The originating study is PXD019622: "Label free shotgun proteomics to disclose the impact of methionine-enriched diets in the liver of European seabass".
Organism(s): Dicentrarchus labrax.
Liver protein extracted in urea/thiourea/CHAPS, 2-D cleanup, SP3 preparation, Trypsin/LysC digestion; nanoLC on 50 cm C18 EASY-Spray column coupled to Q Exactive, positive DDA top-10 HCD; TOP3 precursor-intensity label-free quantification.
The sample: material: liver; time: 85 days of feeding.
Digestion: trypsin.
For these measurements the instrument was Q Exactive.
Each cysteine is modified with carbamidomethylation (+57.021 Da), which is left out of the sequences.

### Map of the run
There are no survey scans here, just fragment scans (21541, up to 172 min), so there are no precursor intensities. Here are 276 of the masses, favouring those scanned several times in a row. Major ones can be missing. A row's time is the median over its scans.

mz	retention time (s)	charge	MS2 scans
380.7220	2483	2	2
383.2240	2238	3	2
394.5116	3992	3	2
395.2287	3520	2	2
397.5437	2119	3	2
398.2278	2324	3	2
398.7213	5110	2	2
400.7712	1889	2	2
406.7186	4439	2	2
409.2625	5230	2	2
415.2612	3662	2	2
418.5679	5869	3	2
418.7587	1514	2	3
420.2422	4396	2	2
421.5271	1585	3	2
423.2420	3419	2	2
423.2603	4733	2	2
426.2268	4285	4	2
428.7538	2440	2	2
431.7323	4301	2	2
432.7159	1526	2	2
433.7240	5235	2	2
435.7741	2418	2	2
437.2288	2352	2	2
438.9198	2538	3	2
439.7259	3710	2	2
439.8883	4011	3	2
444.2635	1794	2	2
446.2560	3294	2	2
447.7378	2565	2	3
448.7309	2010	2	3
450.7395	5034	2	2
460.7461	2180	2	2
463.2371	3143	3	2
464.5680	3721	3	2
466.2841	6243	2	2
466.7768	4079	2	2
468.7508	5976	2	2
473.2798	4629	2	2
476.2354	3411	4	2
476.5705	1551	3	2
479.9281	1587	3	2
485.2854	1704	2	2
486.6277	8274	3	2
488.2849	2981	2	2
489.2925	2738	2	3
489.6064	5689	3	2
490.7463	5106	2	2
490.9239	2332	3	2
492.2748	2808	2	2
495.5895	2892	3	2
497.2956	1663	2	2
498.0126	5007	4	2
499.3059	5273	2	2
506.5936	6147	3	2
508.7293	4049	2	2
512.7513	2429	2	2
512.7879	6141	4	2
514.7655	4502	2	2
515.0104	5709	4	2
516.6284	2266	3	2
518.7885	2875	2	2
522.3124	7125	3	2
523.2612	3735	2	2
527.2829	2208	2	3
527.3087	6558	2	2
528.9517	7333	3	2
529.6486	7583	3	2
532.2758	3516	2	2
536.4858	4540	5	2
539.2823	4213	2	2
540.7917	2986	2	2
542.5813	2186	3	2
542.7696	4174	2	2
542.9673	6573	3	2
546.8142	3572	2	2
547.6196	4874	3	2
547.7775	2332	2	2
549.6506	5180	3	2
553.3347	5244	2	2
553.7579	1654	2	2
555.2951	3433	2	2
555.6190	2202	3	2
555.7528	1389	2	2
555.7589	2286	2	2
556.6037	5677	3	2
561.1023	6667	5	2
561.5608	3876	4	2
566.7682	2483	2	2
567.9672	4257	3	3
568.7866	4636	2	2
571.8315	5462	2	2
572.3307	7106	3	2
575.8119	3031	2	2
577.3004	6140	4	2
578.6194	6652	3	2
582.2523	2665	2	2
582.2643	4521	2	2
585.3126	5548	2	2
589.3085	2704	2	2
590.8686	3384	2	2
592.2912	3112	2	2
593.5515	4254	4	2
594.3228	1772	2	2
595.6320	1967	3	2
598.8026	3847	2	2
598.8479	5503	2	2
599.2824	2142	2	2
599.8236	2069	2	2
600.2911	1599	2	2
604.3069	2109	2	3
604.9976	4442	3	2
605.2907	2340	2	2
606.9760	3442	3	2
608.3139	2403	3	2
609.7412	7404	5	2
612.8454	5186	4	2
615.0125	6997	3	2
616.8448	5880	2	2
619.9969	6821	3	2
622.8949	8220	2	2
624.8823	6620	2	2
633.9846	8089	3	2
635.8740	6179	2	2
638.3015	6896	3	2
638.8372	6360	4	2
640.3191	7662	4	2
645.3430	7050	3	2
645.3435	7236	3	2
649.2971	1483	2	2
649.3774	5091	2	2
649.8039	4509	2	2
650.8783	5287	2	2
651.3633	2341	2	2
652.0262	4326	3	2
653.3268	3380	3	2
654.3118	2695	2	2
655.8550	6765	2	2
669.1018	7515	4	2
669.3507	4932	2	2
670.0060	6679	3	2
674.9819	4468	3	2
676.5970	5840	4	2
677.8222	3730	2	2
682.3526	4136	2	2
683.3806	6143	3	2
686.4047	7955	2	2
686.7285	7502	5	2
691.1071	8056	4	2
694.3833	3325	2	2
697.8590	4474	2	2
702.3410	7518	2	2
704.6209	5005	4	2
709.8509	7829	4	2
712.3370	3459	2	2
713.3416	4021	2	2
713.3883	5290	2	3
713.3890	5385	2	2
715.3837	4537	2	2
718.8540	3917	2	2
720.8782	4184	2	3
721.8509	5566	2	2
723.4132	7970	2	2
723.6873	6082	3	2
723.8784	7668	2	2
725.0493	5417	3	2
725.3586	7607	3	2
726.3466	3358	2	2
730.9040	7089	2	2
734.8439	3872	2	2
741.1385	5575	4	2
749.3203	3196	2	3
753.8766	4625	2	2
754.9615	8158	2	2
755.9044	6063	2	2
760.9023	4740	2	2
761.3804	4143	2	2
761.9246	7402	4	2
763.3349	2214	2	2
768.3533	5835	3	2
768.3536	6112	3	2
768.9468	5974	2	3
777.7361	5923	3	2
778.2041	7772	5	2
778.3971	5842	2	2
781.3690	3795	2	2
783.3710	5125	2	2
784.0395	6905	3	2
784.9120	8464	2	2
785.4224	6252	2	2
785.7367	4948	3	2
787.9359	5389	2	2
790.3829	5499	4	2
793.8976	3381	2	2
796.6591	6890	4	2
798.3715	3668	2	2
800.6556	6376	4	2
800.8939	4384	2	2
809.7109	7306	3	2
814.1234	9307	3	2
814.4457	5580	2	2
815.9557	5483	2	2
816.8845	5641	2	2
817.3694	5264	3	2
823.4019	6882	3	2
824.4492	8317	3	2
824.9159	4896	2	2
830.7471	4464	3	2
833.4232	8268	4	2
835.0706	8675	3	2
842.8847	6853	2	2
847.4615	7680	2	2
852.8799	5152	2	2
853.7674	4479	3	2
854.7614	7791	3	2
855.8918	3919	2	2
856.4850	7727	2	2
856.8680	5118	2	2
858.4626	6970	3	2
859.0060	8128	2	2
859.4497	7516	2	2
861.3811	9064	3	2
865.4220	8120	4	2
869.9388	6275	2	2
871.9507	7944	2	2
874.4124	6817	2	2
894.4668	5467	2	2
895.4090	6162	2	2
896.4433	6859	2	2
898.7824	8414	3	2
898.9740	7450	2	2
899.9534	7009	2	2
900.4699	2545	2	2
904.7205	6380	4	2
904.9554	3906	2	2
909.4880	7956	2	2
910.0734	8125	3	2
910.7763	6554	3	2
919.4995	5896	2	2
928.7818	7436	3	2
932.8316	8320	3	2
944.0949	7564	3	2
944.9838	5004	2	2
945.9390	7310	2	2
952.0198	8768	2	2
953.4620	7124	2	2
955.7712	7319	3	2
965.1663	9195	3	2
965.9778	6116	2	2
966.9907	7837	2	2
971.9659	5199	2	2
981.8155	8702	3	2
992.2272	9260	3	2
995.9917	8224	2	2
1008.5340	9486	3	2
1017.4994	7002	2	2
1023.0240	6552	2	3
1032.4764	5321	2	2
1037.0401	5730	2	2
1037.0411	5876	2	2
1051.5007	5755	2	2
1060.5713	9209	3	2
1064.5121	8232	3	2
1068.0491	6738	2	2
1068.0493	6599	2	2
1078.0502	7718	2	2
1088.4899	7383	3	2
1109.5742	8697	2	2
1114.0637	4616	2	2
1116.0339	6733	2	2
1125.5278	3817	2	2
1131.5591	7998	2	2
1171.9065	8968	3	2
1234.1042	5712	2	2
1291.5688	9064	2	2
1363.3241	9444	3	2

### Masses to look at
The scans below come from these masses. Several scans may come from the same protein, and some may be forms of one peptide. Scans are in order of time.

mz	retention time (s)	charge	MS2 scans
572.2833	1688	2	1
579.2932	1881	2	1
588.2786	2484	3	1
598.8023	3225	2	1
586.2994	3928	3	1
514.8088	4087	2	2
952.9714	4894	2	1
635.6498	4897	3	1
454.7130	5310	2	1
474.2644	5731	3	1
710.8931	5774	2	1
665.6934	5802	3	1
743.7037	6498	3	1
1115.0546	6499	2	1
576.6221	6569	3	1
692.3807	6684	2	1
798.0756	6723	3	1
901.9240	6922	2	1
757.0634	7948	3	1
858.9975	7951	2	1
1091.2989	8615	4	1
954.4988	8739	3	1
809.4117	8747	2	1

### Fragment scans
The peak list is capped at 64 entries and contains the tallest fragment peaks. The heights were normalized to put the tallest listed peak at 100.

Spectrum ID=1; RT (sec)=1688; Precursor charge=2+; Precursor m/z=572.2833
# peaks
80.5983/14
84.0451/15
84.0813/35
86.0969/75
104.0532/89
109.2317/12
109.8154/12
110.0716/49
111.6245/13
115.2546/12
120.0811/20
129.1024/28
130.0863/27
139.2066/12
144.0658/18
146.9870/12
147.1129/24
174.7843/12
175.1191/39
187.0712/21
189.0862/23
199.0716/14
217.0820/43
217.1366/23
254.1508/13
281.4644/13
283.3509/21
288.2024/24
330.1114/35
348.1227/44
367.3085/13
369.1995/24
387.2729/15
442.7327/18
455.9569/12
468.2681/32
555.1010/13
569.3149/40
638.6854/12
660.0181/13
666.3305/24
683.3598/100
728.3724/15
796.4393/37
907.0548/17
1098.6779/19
Peak assignments:
86.0969: imm L/I
104.0532: imm M
110.0716: imm H
175.1191: y1
189.0862: a2
199.0716: b2-18
217.0820: b2
330.1114: b3-18
348.1227: b3
369.1995: y3
468.2681: y4
569.3149: y5
666.3305: y6-17
683.3598: y6
796.4393: y7
Proposed sequence: DTMINTVGHR - 99%

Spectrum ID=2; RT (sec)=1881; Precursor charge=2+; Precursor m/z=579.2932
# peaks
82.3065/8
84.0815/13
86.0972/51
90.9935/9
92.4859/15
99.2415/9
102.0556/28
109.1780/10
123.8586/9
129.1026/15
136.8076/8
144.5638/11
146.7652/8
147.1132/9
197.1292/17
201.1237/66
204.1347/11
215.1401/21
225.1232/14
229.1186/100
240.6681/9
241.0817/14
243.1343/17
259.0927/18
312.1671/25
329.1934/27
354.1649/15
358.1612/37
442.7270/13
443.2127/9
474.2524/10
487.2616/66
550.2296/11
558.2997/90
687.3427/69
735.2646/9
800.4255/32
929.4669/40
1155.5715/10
Peak assignments:
86.0972: imm L/I
102.0556: imm E
201.1237: a2
215.1401: internal EL-28
225.1232: internal EL-18
229.1186: b2
241.0817: internal EE-18
243.1343: internal EL
259.0927: internal EE
312.1671: y3-17
329.1934: y3
358.1612: b3
443.2127: internal ELEA
487.2616: y5
558.2997: y6
687.3427: y7
800.4255: y8
929.4669: y9
Proposed sequence: VEELEAGTPGR - 99%

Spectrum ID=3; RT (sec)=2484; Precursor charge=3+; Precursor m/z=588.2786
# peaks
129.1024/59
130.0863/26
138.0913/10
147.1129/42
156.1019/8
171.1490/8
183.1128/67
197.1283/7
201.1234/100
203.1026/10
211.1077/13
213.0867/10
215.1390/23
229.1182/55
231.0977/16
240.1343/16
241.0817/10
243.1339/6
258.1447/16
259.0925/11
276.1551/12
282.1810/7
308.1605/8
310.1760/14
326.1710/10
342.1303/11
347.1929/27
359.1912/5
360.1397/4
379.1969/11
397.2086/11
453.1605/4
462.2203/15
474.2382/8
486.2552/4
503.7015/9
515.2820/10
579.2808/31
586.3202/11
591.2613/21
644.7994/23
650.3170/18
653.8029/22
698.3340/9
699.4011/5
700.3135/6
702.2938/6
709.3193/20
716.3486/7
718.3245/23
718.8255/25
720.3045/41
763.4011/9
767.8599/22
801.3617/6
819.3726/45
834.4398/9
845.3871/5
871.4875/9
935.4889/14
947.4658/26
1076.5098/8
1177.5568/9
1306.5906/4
Peak assignments:
129.1024: y1-18
130.0863: y1-17
147.1129: y1
201.1234: a2
203.1026: internal ET-28
211.1077: b2-18
213.0867: internal ET-18
229.1182: b2
231.0977: internal ET
241.0817: internal EE-18
258.1447: y2-18
259.0925: internal EE
276.1551: y2
310.1760: b3-18
342.1303: internal EET-18
347.1929: y3
359.1912: internal TEK
360.1397: internal EET
462.2203: y4
474.2382: y8^2
486.2552: internal EKVE
591.2613: y5
644.7994: y11-18^2
653.8029: y11^2
700.3135: b12-17^2
702.2938: y6-18
709.3193: y12-18^2
718.3245: y12^2
718.8255: y12^2 iso1
720.3045: y6
767.8599: y13^2
801.3617: y7-18
819.3726: y7
947.4658: y8
1076.5098: y9
1177.5568: y10
1306.5906: y11
Proposed sequence: EVVEETEKVEEDAEK - 99%

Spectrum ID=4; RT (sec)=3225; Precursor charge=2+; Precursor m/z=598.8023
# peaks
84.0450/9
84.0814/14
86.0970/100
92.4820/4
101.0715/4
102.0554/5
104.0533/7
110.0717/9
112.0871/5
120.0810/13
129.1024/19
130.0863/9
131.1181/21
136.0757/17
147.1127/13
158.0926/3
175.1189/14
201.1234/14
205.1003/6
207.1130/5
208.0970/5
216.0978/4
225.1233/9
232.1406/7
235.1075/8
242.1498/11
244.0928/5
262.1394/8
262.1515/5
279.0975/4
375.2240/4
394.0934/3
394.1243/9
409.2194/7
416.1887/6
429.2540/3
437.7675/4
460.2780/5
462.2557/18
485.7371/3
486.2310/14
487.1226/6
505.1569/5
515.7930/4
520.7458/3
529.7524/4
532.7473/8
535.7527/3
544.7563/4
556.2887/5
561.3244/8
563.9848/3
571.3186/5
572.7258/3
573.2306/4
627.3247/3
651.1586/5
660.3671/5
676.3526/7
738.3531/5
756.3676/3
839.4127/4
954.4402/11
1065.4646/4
Peak assignments: nothing assigned
Proposed sequence: none found

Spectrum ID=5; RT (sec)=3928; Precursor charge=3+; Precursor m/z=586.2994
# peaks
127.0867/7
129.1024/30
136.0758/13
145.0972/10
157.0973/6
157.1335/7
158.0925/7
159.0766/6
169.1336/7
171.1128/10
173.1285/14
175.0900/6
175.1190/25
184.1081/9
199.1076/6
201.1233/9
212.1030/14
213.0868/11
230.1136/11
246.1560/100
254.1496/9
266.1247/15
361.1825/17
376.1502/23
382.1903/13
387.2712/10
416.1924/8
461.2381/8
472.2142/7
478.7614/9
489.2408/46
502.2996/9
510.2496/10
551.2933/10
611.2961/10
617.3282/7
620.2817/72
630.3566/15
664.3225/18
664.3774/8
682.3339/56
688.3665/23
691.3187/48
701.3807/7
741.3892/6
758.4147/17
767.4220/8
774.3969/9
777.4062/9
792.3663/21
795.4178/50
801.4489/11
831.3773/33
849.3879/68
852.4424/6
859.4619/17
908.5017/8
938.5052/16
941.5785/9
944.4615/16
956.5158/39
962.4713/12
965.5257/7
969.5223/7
Peak assignments:
158.0925: y1-17
159.0766: internal GT
171.1128: internal LG
175.1190: y1
212.1030: internal QT-18
230.1136: internal QT
246.1560: y2
266.1247: internal HQ
361.1825: y3
382.1903: b3
416.1924: y8-18^2
472.2142: y4-17
489.2408: y4
510.2496: b4
611.2961: b5
620.2817: y5
664.3225: b6-18
682.3339: b6
691.3187: y6
767.4220: a7
777.4062: b7-18
792.3663: y7
795.4178: b7
831.3773: y8-18
849.3879: y8
908.5017: b8
944.4615: y9-18
962.4713: y9
965.5257: b9
Proposed sequence: LMHQTALLGTAMQDAR - 99%

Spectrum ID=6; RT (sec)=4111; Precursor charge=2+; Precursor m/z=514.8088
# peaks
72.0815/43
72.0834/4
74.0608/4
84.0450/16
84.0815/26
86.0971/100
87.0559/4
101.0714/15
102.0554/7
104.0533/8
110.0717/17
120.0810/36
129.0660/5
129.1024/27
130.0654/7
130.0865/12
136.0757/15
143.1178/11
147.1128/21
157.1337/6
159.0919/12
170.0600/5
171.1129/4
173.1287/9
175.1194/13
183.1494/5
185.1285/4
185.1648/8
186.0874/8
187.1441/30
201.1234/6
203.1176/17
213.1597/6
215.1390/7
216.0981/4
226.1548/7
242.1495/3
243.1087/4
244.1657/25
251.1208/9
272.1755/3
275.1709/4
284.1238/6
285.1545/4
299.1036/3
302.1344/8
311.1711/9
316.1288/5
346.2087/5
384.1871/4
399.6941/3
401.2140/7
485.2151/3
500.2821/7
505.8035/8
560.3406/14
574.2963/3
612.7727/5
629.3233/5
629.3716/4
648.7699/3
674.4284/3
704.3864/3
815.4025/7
Peak assignments:
74.0608: imm T
84.0450: imm Q-17
84.0815: imm K-17
86.0971: imm L/I
101.0714: a1
129.1024: y1-18
130.0865: y1-17
147.1128: y1
186.0874: b2
201.1234: y2-17
242.1495: internal LAG
243.1087: b3
275.1709: y3
346.2087: y4
505.8035: parent-18^2
560.3406: y6
Proposed sequence: QGGLLTLAGAK - 99%

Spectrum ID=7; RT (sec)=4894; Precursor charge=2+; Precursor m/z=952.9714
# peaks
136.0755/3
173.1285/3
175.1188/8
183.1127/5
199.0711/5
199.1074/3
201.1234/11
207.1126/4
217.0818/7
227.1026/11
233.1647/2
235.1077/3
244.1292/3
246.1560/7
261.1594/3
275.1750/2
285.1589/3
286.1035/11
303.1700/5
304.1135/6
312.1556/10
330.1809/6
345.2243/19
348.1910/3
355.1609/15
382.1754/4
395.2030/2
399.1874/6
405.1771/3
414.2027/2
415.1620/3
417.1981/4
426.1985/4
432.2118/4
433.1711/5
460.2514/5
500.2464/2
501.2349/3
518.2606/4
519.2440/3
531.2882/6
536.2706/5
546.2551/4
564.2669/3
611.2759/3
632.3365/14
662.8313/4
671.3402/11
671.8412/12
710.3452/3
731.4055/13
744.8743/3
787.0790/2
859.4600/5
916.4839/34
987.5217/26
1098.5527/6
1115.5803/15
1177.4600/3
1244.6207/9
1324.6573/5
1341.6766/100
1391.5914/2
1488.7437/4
Peak assignments:
173.1285: a2
175.1188: y1
183.1127: b2-18
199.0711: internal SE-18
199.1074: internal PE-28
201.1234: b2
207.1126: internal SF-28
217.0818: internal SE
227.1026: internal PE
235.1077: internal SF
246.1560: y2
286.1035: internal SES-18
304.1135: internal SES
312.1556: b3-18
345.2243: y3
355.1609: internal PEQ
399.1874: b4-18
417.1981: b4
426.1985: internal PEQA
460.2514: y4
531.2882: y5
536.2706: a5
546.2551: b5-18
564.2669: b5
611.2759: internal PEQAGQ
632.3365: y6
662.8313: y13-17^2
671.3402: y13^2
671.8412: y13^2 iso1
731.4055: y7
744.8743: y14^2
859.4600: y8
916.4839: y9
987.5217: y10
1098.5527: y11-17
1115.5803: y11
1244.6207: y12
1324.6573: y13-17
1341.6766: y13
1488.7437: y14
Proposed sequence: LSESFPEQAGQVTADVAR - 99%

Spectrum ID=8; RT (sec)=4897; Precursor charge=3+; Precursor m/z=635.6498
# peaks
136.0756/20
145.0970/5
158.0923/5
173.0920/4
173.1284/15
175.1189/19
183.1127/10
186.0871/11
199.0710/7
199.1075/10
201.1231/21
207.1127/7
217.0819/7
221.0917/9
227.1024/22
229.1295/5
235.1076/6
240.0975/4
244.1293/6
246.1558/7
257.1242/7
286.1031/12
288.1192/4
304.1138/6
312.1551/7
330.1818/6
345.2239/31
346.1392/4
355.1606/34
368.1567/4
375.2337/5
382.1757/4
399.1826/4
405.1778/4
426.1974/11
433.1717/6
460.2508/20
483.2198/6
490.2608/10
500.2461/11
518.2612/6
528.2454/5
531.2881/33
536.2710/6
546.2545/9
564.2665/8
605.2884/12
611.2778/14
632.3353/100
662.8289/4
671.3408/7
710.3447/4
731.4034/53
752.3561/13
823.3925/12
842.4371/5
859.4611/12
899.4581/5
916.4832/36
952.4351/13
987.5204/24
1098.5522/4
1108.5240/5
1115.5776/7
Same neutral mass as scan 7, in a different charge state and at about the same time. Recurring here: scan 7's y5, y6, y7, y8, y9, y10, y11 and y13^2.
Peak assignments:
145.0970: internal TA-28
158.0923: y1-17
173.0920: internal TA
173.1284: a2
175.1189: y1
183.1127: b2-18
186.0871: internal GQ
199.0710: internal SE-18
199.1075: internal PE-28
201.1231: b2
207.1127: internal SF-28
217.0819: internal SE
227.1024: internal PE
229.1295: y2-17
235.1076: internal SF
246.1558: y2
257.1242: internal QAG
286.1031: internal SES-18
288.1192: internal TAD
304.1138: internal SES
312.1551: b3-18
345.2239: y3
355.1606: internal PEQ
399.1826: b4-18
426.1974: internal PEQA
460.2508: y4
483.2198: internal PEQAG
531.2881: y5
536.2710: a5
546.2545: b5-18
564.2665: b5
611.2778: internal PEQAGQ
632.3353: y6
662.8289: y13-17^2
671.3408: y13^2
731.4034: y7
842.4371: y8-17
859.4611: y8
899.4581: y9-17
916.4832: y9
987.5204: y10
1098.5522: y11-17
1115.5776: y11
Proposed sequence: LSESFPEQAGQVTADVAR - 99%

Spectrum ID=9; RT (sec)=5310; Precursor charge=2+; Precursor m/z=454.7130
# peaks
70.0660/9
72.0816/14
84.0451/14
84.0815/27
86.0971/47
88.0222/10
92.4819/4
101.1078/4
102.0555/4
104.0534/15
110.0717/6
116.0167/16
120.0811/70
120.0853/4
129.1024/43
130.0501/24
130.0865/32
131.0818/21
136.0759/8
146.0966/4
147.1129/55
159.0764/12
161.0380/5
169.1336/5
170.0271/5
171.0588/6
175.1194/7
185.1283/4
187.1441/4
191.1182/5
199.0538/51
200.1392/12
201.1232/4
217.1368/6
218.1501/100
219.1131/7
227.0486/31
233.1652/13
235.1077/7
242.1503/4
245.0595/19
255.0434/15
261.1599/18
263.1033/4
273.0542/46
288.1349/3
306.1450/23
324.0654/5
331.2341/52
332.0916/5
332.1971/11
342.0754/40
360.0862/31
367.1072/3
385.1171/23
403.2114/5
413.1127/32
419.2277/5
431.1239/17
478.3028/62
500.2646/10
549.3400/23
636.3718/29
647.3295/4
Peak assignments: nothing assigned
Proposed sequence: unknown

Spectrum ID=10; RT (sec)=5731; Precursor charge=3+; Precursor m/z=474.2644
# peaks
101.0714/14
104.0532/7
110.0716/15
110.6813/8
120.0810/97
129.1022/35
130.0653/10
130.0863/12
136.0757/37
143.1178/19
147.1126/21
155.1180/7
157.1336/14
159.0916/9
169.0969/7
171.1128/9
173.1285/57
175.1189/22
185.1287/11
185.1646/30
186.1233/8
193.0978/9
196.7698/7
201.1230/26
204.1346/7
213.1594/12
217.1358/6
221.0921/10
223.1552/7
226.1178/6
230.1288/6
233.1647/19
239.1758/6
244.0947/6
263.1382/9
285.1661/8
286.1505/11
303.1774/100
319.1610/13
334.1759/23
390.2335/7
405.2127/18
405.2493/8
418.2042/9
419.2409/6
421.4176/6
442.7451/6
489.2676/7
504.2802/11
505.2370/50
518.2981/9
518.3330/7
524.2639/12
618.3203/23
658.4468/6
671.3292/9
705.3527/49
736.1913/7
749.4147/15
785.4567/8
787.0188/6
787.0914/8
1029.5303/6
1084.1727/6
Peak assignments:
101.0714: imm Q
136.0757: imm Y
175.1189: y1
185.1646: a2
213.1594: b2
285.1661: y2-18
286.1505: y2-17
303.1774: y2
334.1759: internal GYL
405.2127: internal GYLA
418.2042: y3
505.2370: y4
618.3203: y5
705.3527: y6
785.4567: b8-18
Proposed sequence: LVGYLAVSLSDQR - 99%

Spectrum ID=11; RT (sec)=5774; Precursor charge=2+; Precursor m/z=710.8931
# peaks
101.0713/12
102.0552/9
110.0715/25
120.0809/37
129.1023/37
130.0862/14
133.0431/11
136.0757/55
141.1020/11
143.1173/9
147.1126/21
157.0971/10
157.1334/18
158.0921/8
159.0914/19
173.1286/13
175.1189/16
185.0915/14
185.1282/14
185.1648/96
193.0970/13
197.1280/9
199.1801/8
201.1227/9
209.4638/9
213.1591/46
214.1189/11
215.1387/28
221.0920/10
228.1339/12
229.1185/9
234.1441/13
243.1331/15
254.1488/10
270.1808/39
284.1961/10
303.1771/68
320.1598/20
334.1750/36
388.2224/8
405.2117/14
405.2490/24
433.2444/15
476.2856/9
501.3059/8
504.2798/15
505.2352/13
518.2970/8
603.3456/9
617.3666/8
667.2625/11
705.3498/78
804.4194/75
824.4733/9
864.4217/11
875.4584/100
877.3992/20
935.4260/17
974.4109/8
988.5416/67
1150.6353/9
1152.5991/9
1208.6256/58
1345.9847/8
Same neutral mass as scan 10, at another charge. Recurring here: that scan's b2, y1, y2, y4 and y6.
Peak assignments:
101.0713: imm Q
129.1023: internal VG-28
136.0757: imm Y
157.0971: internal VG
157.1334: internal LA-28
158.0921: y1-17
173.1286: internal SL-28
175.1189: y1
185.1282: internal LA
185.1648: a2
193.0970: internal GY-28
201.1227: internal SL
213.1591: b2
221.0920: internal GY
270.1808: b3
284.1961: internal LAV
303.1771: y2
320.1598: internal VGY
334.1750: internal GYL
405.2117: internal GYLA
405.2490: a4
433.2444: b4
505.2352: y4
617.3666: b6
705.3498: y6
804.4194: y7
875.4584: y8
988.5416: y9
1208.6256: y11
Proposed sequence: LVGYLAVSLSDQR - 99%

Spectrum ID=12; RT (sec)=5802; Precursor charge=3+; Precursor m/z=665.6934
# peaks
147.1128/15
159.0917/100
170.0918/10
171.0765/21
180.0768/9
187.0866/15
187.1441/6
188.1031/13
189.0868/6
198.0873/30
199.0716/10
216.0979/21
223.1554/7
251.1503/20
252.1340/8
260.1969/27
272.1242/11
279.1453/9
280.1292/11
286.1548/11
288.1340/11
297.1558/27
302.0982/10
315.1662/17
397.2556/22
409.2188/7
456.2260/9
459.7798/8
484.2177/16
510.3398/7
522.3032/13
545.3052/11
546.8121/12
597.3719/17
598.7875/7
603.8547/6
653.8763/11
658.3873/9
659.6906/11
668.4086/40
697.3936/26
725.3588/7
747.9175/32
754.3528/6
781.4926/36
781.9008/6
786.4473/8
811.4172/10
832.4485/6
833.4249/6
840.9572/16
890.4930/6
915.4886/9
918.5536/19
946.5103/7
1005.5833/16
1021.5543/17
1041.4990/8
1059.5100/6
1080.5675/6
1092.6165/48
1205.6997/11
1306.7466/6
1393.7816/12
Peak assignments:
147.1128: y1
159.0917: imm W
171.0765: internal TS-18
188.1031: a2
189.0868: internal TS
198.0873: b2-18
199.0716: b2-17
216.0979: b2
223.1554: internal HL-28
251.1503: internal HL
260.1969: y2
286.1548: internal VW
288.1340: internal WT
297.1558: b3-18
315.1662: b3
397.2556: y3
409.2188: internal SHLA
459.7798: y8^2
484.2177: b4-17
510.3398: y4
546.8121: y10^2
597.3719: y5
598.7875: b11-18^2
653.8763: y12^2
659.6906: parent-18^3
668.4086: y6
697.3936: y13^2
747.9175: y14^2
781.4926: y7
832.4485: y15-17^2
840.9572: y15^2
890.4930: y16^2
918.5536: y8
1005.5833: y9
1059.5100: b10-18
1092.6165: y10
1205.6997: y11
1306.7466: y12
1393.7816: y13
Proposed sequence: QSVWTSTISSHLASLHLK - 99%

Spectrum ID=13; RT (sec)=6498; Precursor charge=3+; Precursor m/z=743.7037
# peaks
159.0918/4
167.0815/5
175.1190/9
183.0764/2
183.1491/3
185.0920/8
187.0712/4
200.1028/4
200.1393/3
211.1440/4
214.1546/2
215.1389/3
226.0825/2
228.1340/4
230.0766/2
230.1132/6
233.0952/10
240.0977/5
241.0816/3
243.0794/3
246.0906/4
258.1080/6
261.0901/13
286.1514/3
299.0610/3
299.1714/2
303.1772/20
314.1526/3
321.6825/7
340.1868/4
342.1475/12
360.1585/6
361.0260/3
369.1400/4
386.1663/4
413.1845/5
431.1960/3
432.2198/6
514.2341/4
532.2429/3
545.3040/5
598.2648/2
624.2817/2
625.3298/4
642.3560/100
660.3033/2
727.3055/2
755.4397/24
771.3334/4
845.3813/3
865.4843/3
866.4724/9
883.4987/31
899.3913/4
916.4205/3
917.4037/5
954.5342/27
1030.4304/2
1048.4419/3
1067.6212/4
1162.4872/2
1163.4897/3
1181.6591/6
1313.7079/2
Peak assignments:
175.1190: y1
183.1491: internal LP-28
200.1028: internal AQ
200.1393: internal NL-28
211.1440: internal LP
228.1340: internal NL
230.1132: internal TQ
233.0952: a2
240.0977: internal QE-18
243.0794: b2-18
246.0906: internal MN
258.1080: internal QE
261.0901: b2
286.1514: y2-17
299.1714: internal NLA
303.1772: y2
321.6825: y5^2
340.1868: internal PLE
342.1475: b3-18
360.1585: b3
386.1663: internal QEQ
413.1845: b4-18
431.1960: b4
432.2198: y3
514.2341: b5-18
532.2429: b5
545.3040: y4
625.3298: y5-17
642.3560: y5
660.3033: b6
755.4397: y6
771.3334: b7-18
865.4843: y7-18
866.4724: y7-17
883.4987: y7
899.3913: b8-18
917.4037: b8
954.5342: y8
1030.4304: b9-18
1048.4419: b9
1067.6212: y9
1162.4872: b10
1163.4897: b10 iso1
1181.6591: y10
Proposed sequence: EMVATQEQMNLAQLPLEQR - 99%

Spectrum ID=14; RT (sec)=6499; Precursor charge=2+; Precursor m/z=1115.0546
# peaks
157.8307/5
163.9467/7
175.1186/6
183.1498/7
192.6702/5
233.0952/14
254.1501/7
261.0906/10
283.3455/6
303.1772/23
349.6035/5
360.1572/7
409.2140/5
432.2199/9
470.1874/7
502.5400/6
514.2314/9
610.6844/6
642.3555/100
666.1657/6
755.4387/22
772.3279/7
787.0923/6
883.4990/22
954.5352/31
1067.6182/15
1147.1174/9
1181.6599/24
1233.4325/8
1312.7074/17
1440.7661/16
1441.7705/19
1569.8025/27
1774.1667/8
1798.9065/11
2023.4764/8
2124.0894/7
Same neutral mass as scan 13, at another charge and at about the same time. Recurring here: scan 13's y2, y3, y5, y6, y7, y8, y9 and y10.
Peak assignments:
175.1186: y1
233.0952: a2
261.0906: b2
303.1772: y2
360.1572: b3
432.2199: y3
514.2314: b5-18
642.3555: y5
755.4387: y6
883.4990: y7
954.5352: y8
1067.6182: y9
1181.6599: y10
1312.7074: y11
1440.7661: y12
1441.7705: y12 iso1
1569.8025: y13
1798.9065: y15
Proposed sequence: EMVATQEQMNLAQLPLEQR - 99%

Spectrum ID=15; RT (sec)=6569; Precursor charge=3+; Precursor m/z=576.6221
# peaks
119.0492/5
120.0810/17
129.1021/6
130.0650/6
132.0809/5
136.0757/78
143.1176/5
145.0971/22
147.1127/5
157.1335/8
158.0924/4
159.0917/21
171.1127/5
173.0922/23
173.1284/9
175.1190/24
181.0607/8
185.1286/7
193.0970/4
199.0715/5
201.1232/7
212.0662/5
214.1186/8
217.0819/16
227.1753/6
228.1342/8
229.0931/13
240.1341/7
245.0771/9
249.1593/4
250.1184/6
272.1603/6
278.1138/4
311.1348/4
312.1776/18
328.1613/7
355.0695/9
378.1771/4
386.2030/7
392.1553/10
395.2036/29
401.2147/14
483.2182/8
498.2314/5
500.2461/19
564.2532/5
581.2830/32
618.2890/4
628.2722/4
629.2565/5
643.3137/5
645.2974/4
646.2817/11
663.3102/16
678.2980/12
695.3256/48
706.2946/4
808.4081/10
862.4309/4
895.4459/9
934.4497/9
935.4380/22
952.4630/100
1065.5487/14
Peak assignments:
136.0757: imm Y
143.1176: internal AV-28
145.0971: a2
158.0924: y1-17
159.0917: imm W
171.1127: internal AV
173.0922: b2
173.1284: internal SL-28
175.1190: y1
201.1232: internal SL
214.1186: internal VN
228.1342: internal LN
229.0931: internal NN
250.1184: internal NY-28
272.1603: b3
278.1138: internal NY
328.1613: internal VNN
378.1771: y3-17
386.2030: b4
392.1553: internal NNY
395.2036: y3
483.2182: b5-17
500.2461: b5
564.2532: y4-17
581.2830: y4
645.2974: b6-18
646.2817: b6-17
663.3102: b6
678.2980: y5-17
695.3256: y5
808.4081: y6
895.4459: y7
934.4497: y8-18
935.4380: y8-17
952.4630: y8
1065.5487: y9
Proposed sequence: TAVNNYIGSLNWGYR - 99%

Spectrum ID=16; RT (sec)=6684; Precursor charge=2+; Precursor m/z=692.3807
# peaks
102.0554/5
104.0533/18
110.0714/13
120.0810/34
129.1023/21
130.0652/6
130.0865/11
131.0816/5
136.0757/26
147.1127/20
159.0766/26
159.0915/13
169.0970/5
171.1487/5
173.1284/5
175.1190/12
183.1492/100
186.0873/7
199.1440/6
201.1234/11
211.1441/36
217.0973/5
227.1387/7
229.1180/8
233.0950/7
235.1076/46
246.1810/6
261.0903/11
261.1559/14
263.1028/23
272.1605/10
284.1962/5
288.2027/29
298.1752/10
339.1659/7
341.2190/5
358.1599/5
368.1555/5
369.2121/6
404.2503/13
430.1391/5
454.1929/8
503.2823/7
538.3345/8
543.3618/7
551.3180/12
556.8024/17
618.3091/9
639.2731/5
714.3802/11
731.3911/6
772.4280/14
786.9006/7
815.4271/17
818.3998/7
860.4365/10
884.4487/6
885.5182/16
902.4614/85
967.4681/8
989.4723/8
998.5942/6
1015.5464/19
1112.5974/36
Peak assignments:
120.0810: imm F
129.1023: y1-18
130.0865: y1-17
131.0816: a2
136.0757: imm Y
147.1127: y1
159.0766: b2
246.1810: y2
272.1605: b3
298.1752: internal PIS
341.2190: a4
369.2121: b4
404.2503: y4
551.3180: y5
556.8024: y10^2
714.3802: y6
815.4271: y7
884.4487: y8-18
902.4614: y8
1015.5464: y9
1112.5974: y10
Proposed sequence: TGLPISTYFSAVK - 99%

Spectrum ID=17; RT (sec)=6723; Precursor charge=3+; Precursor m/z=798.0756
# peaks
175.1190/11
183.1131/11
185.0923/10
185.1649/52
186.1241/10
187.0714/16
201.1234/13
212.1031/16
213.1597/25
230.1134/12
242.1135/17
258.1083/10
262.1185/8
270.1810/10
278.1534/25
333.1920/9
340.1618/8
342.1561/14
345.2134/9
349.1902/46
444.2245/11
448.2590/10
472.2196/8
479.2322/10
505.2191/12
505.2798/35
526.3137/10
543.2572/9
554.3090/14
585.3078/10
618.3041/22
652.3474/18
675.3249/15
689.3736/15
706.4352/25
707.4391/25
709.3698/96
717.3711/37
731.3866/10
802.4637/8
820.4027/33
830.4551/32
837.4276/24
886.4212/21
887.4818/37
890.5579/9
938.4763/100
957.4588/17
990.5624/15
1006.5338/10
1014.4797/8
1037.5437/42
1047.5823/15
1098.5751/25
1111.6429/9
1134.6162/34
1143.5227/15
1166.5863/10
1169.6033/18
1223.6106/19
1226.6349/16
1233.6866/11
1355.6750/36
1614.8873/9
Peak assignments:
183.1131: internal VT-18
185.1649: a2
187.0714: internal GE
201.1234: internal VT
212.1031: internal PN
213.1597: b2
230.1134: internal TQ
258.1083: internal AGE
262.1185: internal GFG
270.1810: b3
278.1534: y2
340.1618: internal GPNA
342.1561: internal GFH
349.1902: y3
448.2590: y4
505.2191: internal GFHY
505.2798: y5
526.3137: a5
554.3090: b5
585.3078: b11^2
652.3474: y6
689.3736: a6
709.3698: y7
717.3711: b6
802.4637: a7
820.4027: y8-17
830.4551: b7
837.4276: y8
887.4818: b8
938.4763: y9
1037.5437: y10
1098.5751: b10
1166.5863: y11
1169.6033: b11
1223.6106: y12
1226.6349: b12
1355.6750: b13
Proposed sequence: VIGFHYLGPNAGEVTQGFGVAMK - 99%

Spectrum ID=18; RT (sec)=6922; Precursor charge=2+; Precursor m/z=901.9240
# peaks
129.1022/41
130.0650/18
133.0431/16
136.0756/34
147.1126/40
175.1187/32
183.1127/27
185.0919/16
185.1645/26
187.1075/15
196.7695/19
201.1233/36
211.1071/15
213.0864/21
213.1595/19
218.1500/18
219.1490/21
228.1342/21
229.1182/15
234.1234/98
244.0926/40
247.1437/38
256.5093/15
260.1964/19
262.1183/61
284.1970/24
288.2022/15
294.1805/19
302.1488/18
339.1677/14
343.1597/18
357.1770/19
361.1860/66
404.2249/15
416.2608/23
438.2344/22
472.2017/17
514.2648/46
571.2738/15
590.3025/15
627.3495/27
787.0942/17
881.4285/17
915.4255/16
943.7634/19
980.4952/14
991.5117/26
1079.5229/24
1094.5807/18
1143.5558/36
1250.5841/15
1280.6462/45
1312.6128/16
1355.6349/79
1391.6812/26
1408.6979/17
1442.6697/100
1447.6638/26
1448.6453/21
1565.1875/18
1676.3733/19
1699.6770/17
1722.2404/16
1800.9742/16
Peak assignments:
136.0756: imm Y
175.1187: y1
234.1234: a2
262.1183: b2
361.1860: b3
404.2249: y3
590.3025: y4
881.4285: y6
980.4952: y7
1143.5558: y8
1355.6349: y10
1442.6697: y11
Proposed sequence: NFVSPDYVQYWTQR - 90%

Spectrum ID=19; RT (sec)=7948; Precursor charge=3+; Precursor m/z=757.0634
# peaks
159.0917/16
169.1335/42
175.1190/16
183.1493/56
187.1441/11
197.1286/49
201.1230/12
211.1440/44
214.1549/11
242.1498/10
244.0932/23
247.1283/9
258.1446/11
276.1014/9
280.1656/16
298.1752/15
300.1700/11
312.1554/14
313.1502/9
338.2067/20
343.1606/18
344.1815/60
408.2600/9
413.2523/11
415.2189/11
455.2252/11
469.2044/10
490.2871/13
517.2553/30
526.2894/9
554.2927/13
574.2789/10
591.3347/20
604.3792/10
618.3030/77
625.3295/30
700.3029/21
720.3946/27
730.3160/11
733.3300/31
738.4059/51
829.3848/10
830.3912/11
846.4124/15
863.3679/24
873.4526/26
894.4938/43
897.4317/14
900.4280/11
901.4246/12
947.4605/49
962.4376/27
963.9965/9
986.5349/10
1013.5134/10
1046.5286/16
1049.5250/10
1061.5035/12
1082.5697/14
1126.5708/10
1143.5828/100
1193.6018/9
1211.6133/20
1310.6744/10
Peak assignments:
175.1190: y1
242.1498: internal AAV
276.1014: b3
280.1656: internal PVT-18
298.1752: internal PVT
313.1502: internal PSGA
455.2252: internal PSGAAA
517.2553: y4
526.2894: internal PVTLD
618.3030: y5
730.3160: b9
733.3300: y6
829.3848: b10
846.4124: y7
900.4280: b11
901.4246: b11 iso1
947.4605: y8
1013.5134: b12
1046.5286: y9
1082.5697: y22-18^2
1143.5828: y10
Proposed sequence: SGMPSGAAAVAILPVTLDTPMNR - 99%

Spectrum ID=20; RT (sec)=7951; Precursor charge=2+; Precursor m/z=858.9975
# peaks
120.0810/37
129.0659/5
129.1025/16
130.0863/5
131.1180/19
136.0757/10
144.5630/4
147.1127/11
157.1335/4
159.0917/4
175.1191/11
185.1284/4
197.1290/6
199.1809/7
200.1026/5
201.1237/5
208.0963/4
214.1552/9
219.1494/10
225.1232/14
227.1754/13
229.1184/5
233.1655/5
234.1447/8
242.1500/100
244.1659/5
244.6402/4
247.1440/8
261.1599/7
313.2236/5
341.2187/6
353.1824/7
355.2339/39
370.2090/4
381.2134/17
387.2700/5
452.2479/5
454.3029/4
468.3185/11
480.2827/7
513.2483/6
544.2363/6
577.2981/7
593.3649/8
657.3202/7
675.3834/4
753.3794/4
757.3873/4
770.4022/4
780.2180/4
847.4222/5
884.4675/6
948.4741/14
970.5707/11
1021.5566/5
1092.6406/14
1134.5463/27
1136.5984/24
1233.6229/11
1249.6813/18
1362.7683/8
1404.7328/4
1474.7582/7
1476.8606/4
Peak assignments:
120.0810: imm F
129.1025: y1-18
130.0863: y1-17
147.1127: y1
199.1809: internal LL-28
201.1237: internal ID-28
214.1552: a2
219.1494: internal VF-28
225.1232: b2-17
227.1754: internal LL
229.1184: internal ID
234.1447: y2
242.1500: b2
247.1440: internal VF
341.2187: internal QVL
355.2339: b3
381.2134: y3
468.3185: b4
480.2827: y4
593.3649: y5
1136.5984: y10
1249.6813: y11
1362.7683: y12
Proposed sequence: IQLLIDSNQVLVFSK - 99%

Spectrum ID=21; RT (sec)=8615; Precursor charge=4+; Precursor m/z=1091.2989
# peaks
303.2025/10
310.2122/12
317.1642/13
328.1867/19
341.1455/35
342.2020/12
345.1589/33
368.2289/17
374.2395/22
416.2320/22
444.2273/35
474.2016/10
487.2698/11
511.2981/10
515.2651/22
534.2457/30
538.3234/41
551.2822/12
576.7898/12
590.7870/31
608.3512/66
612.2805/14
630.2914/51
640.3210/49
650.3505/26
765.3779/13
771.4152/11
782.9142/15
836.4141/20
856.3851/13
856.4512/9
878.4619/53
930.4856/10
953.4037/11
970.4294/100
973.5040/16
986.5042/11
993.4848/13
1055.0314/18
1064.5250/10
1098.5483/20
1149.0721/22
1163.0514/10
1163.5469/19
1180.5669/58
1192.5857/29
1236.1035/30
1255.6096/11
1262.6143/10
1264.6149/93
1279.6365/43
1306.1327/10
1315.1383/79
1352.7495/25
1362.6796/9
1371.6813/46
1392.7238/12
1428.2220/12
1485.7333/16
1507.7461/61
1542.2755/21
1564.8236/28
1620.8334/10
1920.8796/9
Peak assignments: nothing assigned
Proposed sequence: unidentified

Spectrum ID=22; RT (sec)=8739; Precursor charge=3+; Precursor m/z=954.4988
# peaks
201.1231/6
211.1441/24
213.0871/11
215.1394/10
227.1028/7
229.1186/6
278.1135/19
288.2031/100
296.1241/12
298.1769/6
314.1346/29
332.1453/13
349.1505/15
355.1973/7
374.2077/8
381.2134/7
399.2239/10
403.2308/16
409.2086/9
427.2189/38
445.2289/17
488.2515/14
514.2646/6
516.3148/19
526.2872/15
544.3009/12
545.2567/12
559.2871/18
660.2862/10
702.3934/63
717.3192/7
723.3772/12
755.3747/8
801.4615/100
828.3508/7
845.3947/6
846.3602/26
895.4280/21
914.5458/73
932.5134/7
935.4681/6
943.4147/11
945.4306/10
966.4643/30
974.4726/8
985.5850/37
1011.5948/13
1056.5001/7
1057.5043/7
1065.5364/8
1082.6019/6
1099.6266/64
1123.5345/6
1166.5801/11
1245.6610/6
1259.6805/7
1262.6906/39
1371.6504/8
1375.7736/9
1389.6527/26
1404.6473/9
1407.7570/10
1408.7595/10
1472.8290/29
Peak assignments:
201.1231: internal LD-28
211.1441: internal PL
213.0871: b2-18
215.1394: internal TL
227.1028: internal EP
229.1186: internal LD
278.1135: internal YN
288.2031: y2
314.1346: b3-18
332.1453: b3
349.1505: internal YNA
374.2077: internal PLY
403.2308: y3
427.2189: b4-18
445.2289: b4
488.2515: internal PLYN
514.2646: internal LVWD
516.3148: y4
526.2872: b5-18
544.3009: b5
559.2871: internal PLYNA
702.3934: y5
801.4615: y6
914.5458: y7
974.4726: b17^2
985.5850: y8
1082.6019: y9-17
1099.6266: y9
1245.6610: y10-17
1262.6906: y10
1371.6504: b12-18
1375.7736: y11
1389.6527: b12
1472.8290: y12
Proposed sequence: ETTLVWDKETGEPLYNAIVWLDLR - 99%

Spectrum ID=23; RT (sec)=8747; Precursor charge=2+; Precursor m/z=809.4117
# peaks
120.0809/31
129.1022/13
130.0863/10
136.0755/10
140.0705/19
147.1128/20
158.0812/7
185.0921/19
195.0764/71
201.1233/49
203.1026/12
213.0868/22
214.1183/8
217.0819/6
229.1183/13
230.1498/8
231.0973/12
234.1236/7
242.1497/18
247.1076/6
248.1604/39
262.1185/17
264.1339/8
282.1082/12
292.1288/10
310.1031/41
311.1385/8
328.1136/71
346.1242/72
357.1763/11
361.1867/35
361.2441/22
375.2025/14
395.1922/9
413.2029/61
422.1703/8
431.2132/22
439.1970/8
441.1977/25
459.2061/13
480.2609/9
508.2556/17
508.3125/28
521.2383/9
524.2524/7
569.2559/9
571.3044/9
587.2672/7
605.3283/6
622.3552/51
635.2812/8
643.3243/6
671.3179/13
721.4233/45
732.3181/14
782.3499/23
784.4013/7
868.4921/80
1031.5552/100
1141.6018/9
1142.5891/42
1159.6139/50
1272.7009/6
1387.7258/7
Peak assignments:
120.0809: imm F
129.1022: y1-18
130.0863: y1-17
136.0755: imm Y
147.1128: y1
201.1233: internal DI-28
203.1026: a2
213.0868: b2-18
214.1183: internal VN
217.0819: internal TD
229.1183: internal DI
230.1498: y2-18
231.0973: b2
234.1236: internal NF-28
242.1497: internal IQ
248.1604: y2
262.1185: internal NF
264.1339: internal QY-28
292.1288: internal QY
311.1385: internal YF
328.1136: b3-18
346.1242: b3
357.1763: internal DIQ
361.1867: internal FVN
361.2441: y3
375.2025: internal NFI
431.2132: a4
439.1970: internal QYF
441.1977: b4-18
459.2061: b4
508.2556: internal FVNF
508.3125: y4
524.2524: internal YFVN
569.2559: b5-18
571.3044: y9-18^2
587.2672: b5
605.3283: y5-17
622.3552: y5
721.4233: y6
732.3181: b6-18
868.4921: y7
1031.5552: y8
1141.6018: y9-18
1142.5891: y9-17
1159.6139: y9
1272.7009: y10
1387.7258: y11
Proposed sequence: ETDIQYFVNFITK - 99%

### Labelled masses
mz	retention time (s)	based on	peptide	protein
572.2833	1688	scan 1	DTMINTVGHR	eci1
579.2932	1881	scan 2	VEELEAGTPGR	thioredoxin-disulfide reductase (NADPH) (A0A8C4EY79)
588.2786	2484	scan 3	EVVEETEKVEEDAEK	S100 calcium binding protein U (A0A8C4GSZ8)
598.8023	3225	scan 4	unassigned	-
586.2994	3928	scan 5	LMHQTALLGTAMQDAR	thioredoxin-disulfide reductase (NADPH) (A0A8C4EY79)
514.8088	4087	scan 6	QGGLLTLAGAK	Dihydropteridine reductase (A0A8C4FEM5)
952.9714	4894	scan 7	LSESFPEQAGQVTADVAR	Dihydropteridine reductase (A0A8C4FEM5)
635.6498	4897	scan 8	LSESFPEQAGQVTADVAR	Dihydropteridine reductase (A0A8C4FEM5)
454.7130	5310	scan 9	unassigned	-
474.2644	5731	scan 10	LVGYLAVSLSDQR	S100 calcium binding protein U (A0A8C4GSZ8)
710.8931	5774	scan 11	LVGYLAVSLSDQR	S100 calcium binding protein U (A0A8C4GSZ8)
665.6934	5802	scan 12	QSVWTSTISSHLASLHLK	Dihydropteridine reductase (A0A8C4FEM5)
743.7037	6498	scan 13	EMVATQEQMNLAQLPLEQR	ndufb7
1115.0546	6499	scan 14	EMVATQEQMNLAQLPLEQR	ndufb7
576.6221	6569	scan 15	TAVNNYIGSLNWGYR	thioredoxin-disulfide reductase (NADPH) (A0A8C4EY79)
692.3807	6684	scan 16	TGLPISTYFSAVK	glycerol kinase (A0A8C4HTV9)
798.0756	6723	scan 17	VIGFHYLGPNAGEVTQGFGVAMK	thioredoxin-disulfide reductase (NADPH) (A0A8C4EY79)
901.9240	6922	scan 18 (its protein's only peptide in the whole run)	NFVSPDYVQYWTQR	gde1 (rests on one peptide)
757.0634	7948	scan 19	SGMPSGAAAVAILPVTLDTPMNR	Dihydropteridine reductase (A0A8C4FEM5)
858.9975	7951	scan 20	IQLLIDSNQVLVFSK	thioredoxin-disulfide reductase (NADPH) (A0A8C4EY79)
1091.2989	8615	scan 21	unassigned	-
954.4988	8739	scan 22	ETTLVWDKETGEPLYNAIVWLDLR	glycerol kinase (A0A8C4HTV9)
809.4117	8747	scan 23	ETDIQYFVNFITK	eci1

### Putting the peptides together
- Scans 1 and 23: 2 peptides of Enoyl-CoA delta isomerase 1, mitochondrial (eci1, A0A8C4HH04). These scans cover residues 190-199 and 270-282 of its 301 residues.
- Scans 2, 5, 15, 17 and 20: 5 peptides of thioredoxin-disulfide reductase (NADPH) (A0A8C4EY79). These scans cover residues 17-31, 172-187, 206-220, 359-369 and 538-560 of its 602 residues.
- Scans 3, 10 and 11: 2 peptides of S100 calcium binding protein U (A0A8C4GSZ8). These scans cover residues 160-172 and 294-308 of its 326 residues.
- Scans 6, 7, 8, 12 and 19: 4 peptides of Dihydropteridine reductase (A0A8C4FEM5). These scans cover residues 50-67, 104-132 and 163-185 of its 237 residues.
- Scans 16 and 22: 2 peptides of glycerol kinase (LOC127366199, A0A8C4HTV9). These scans cover residues 106-129 and 151-163 of its 556 residues.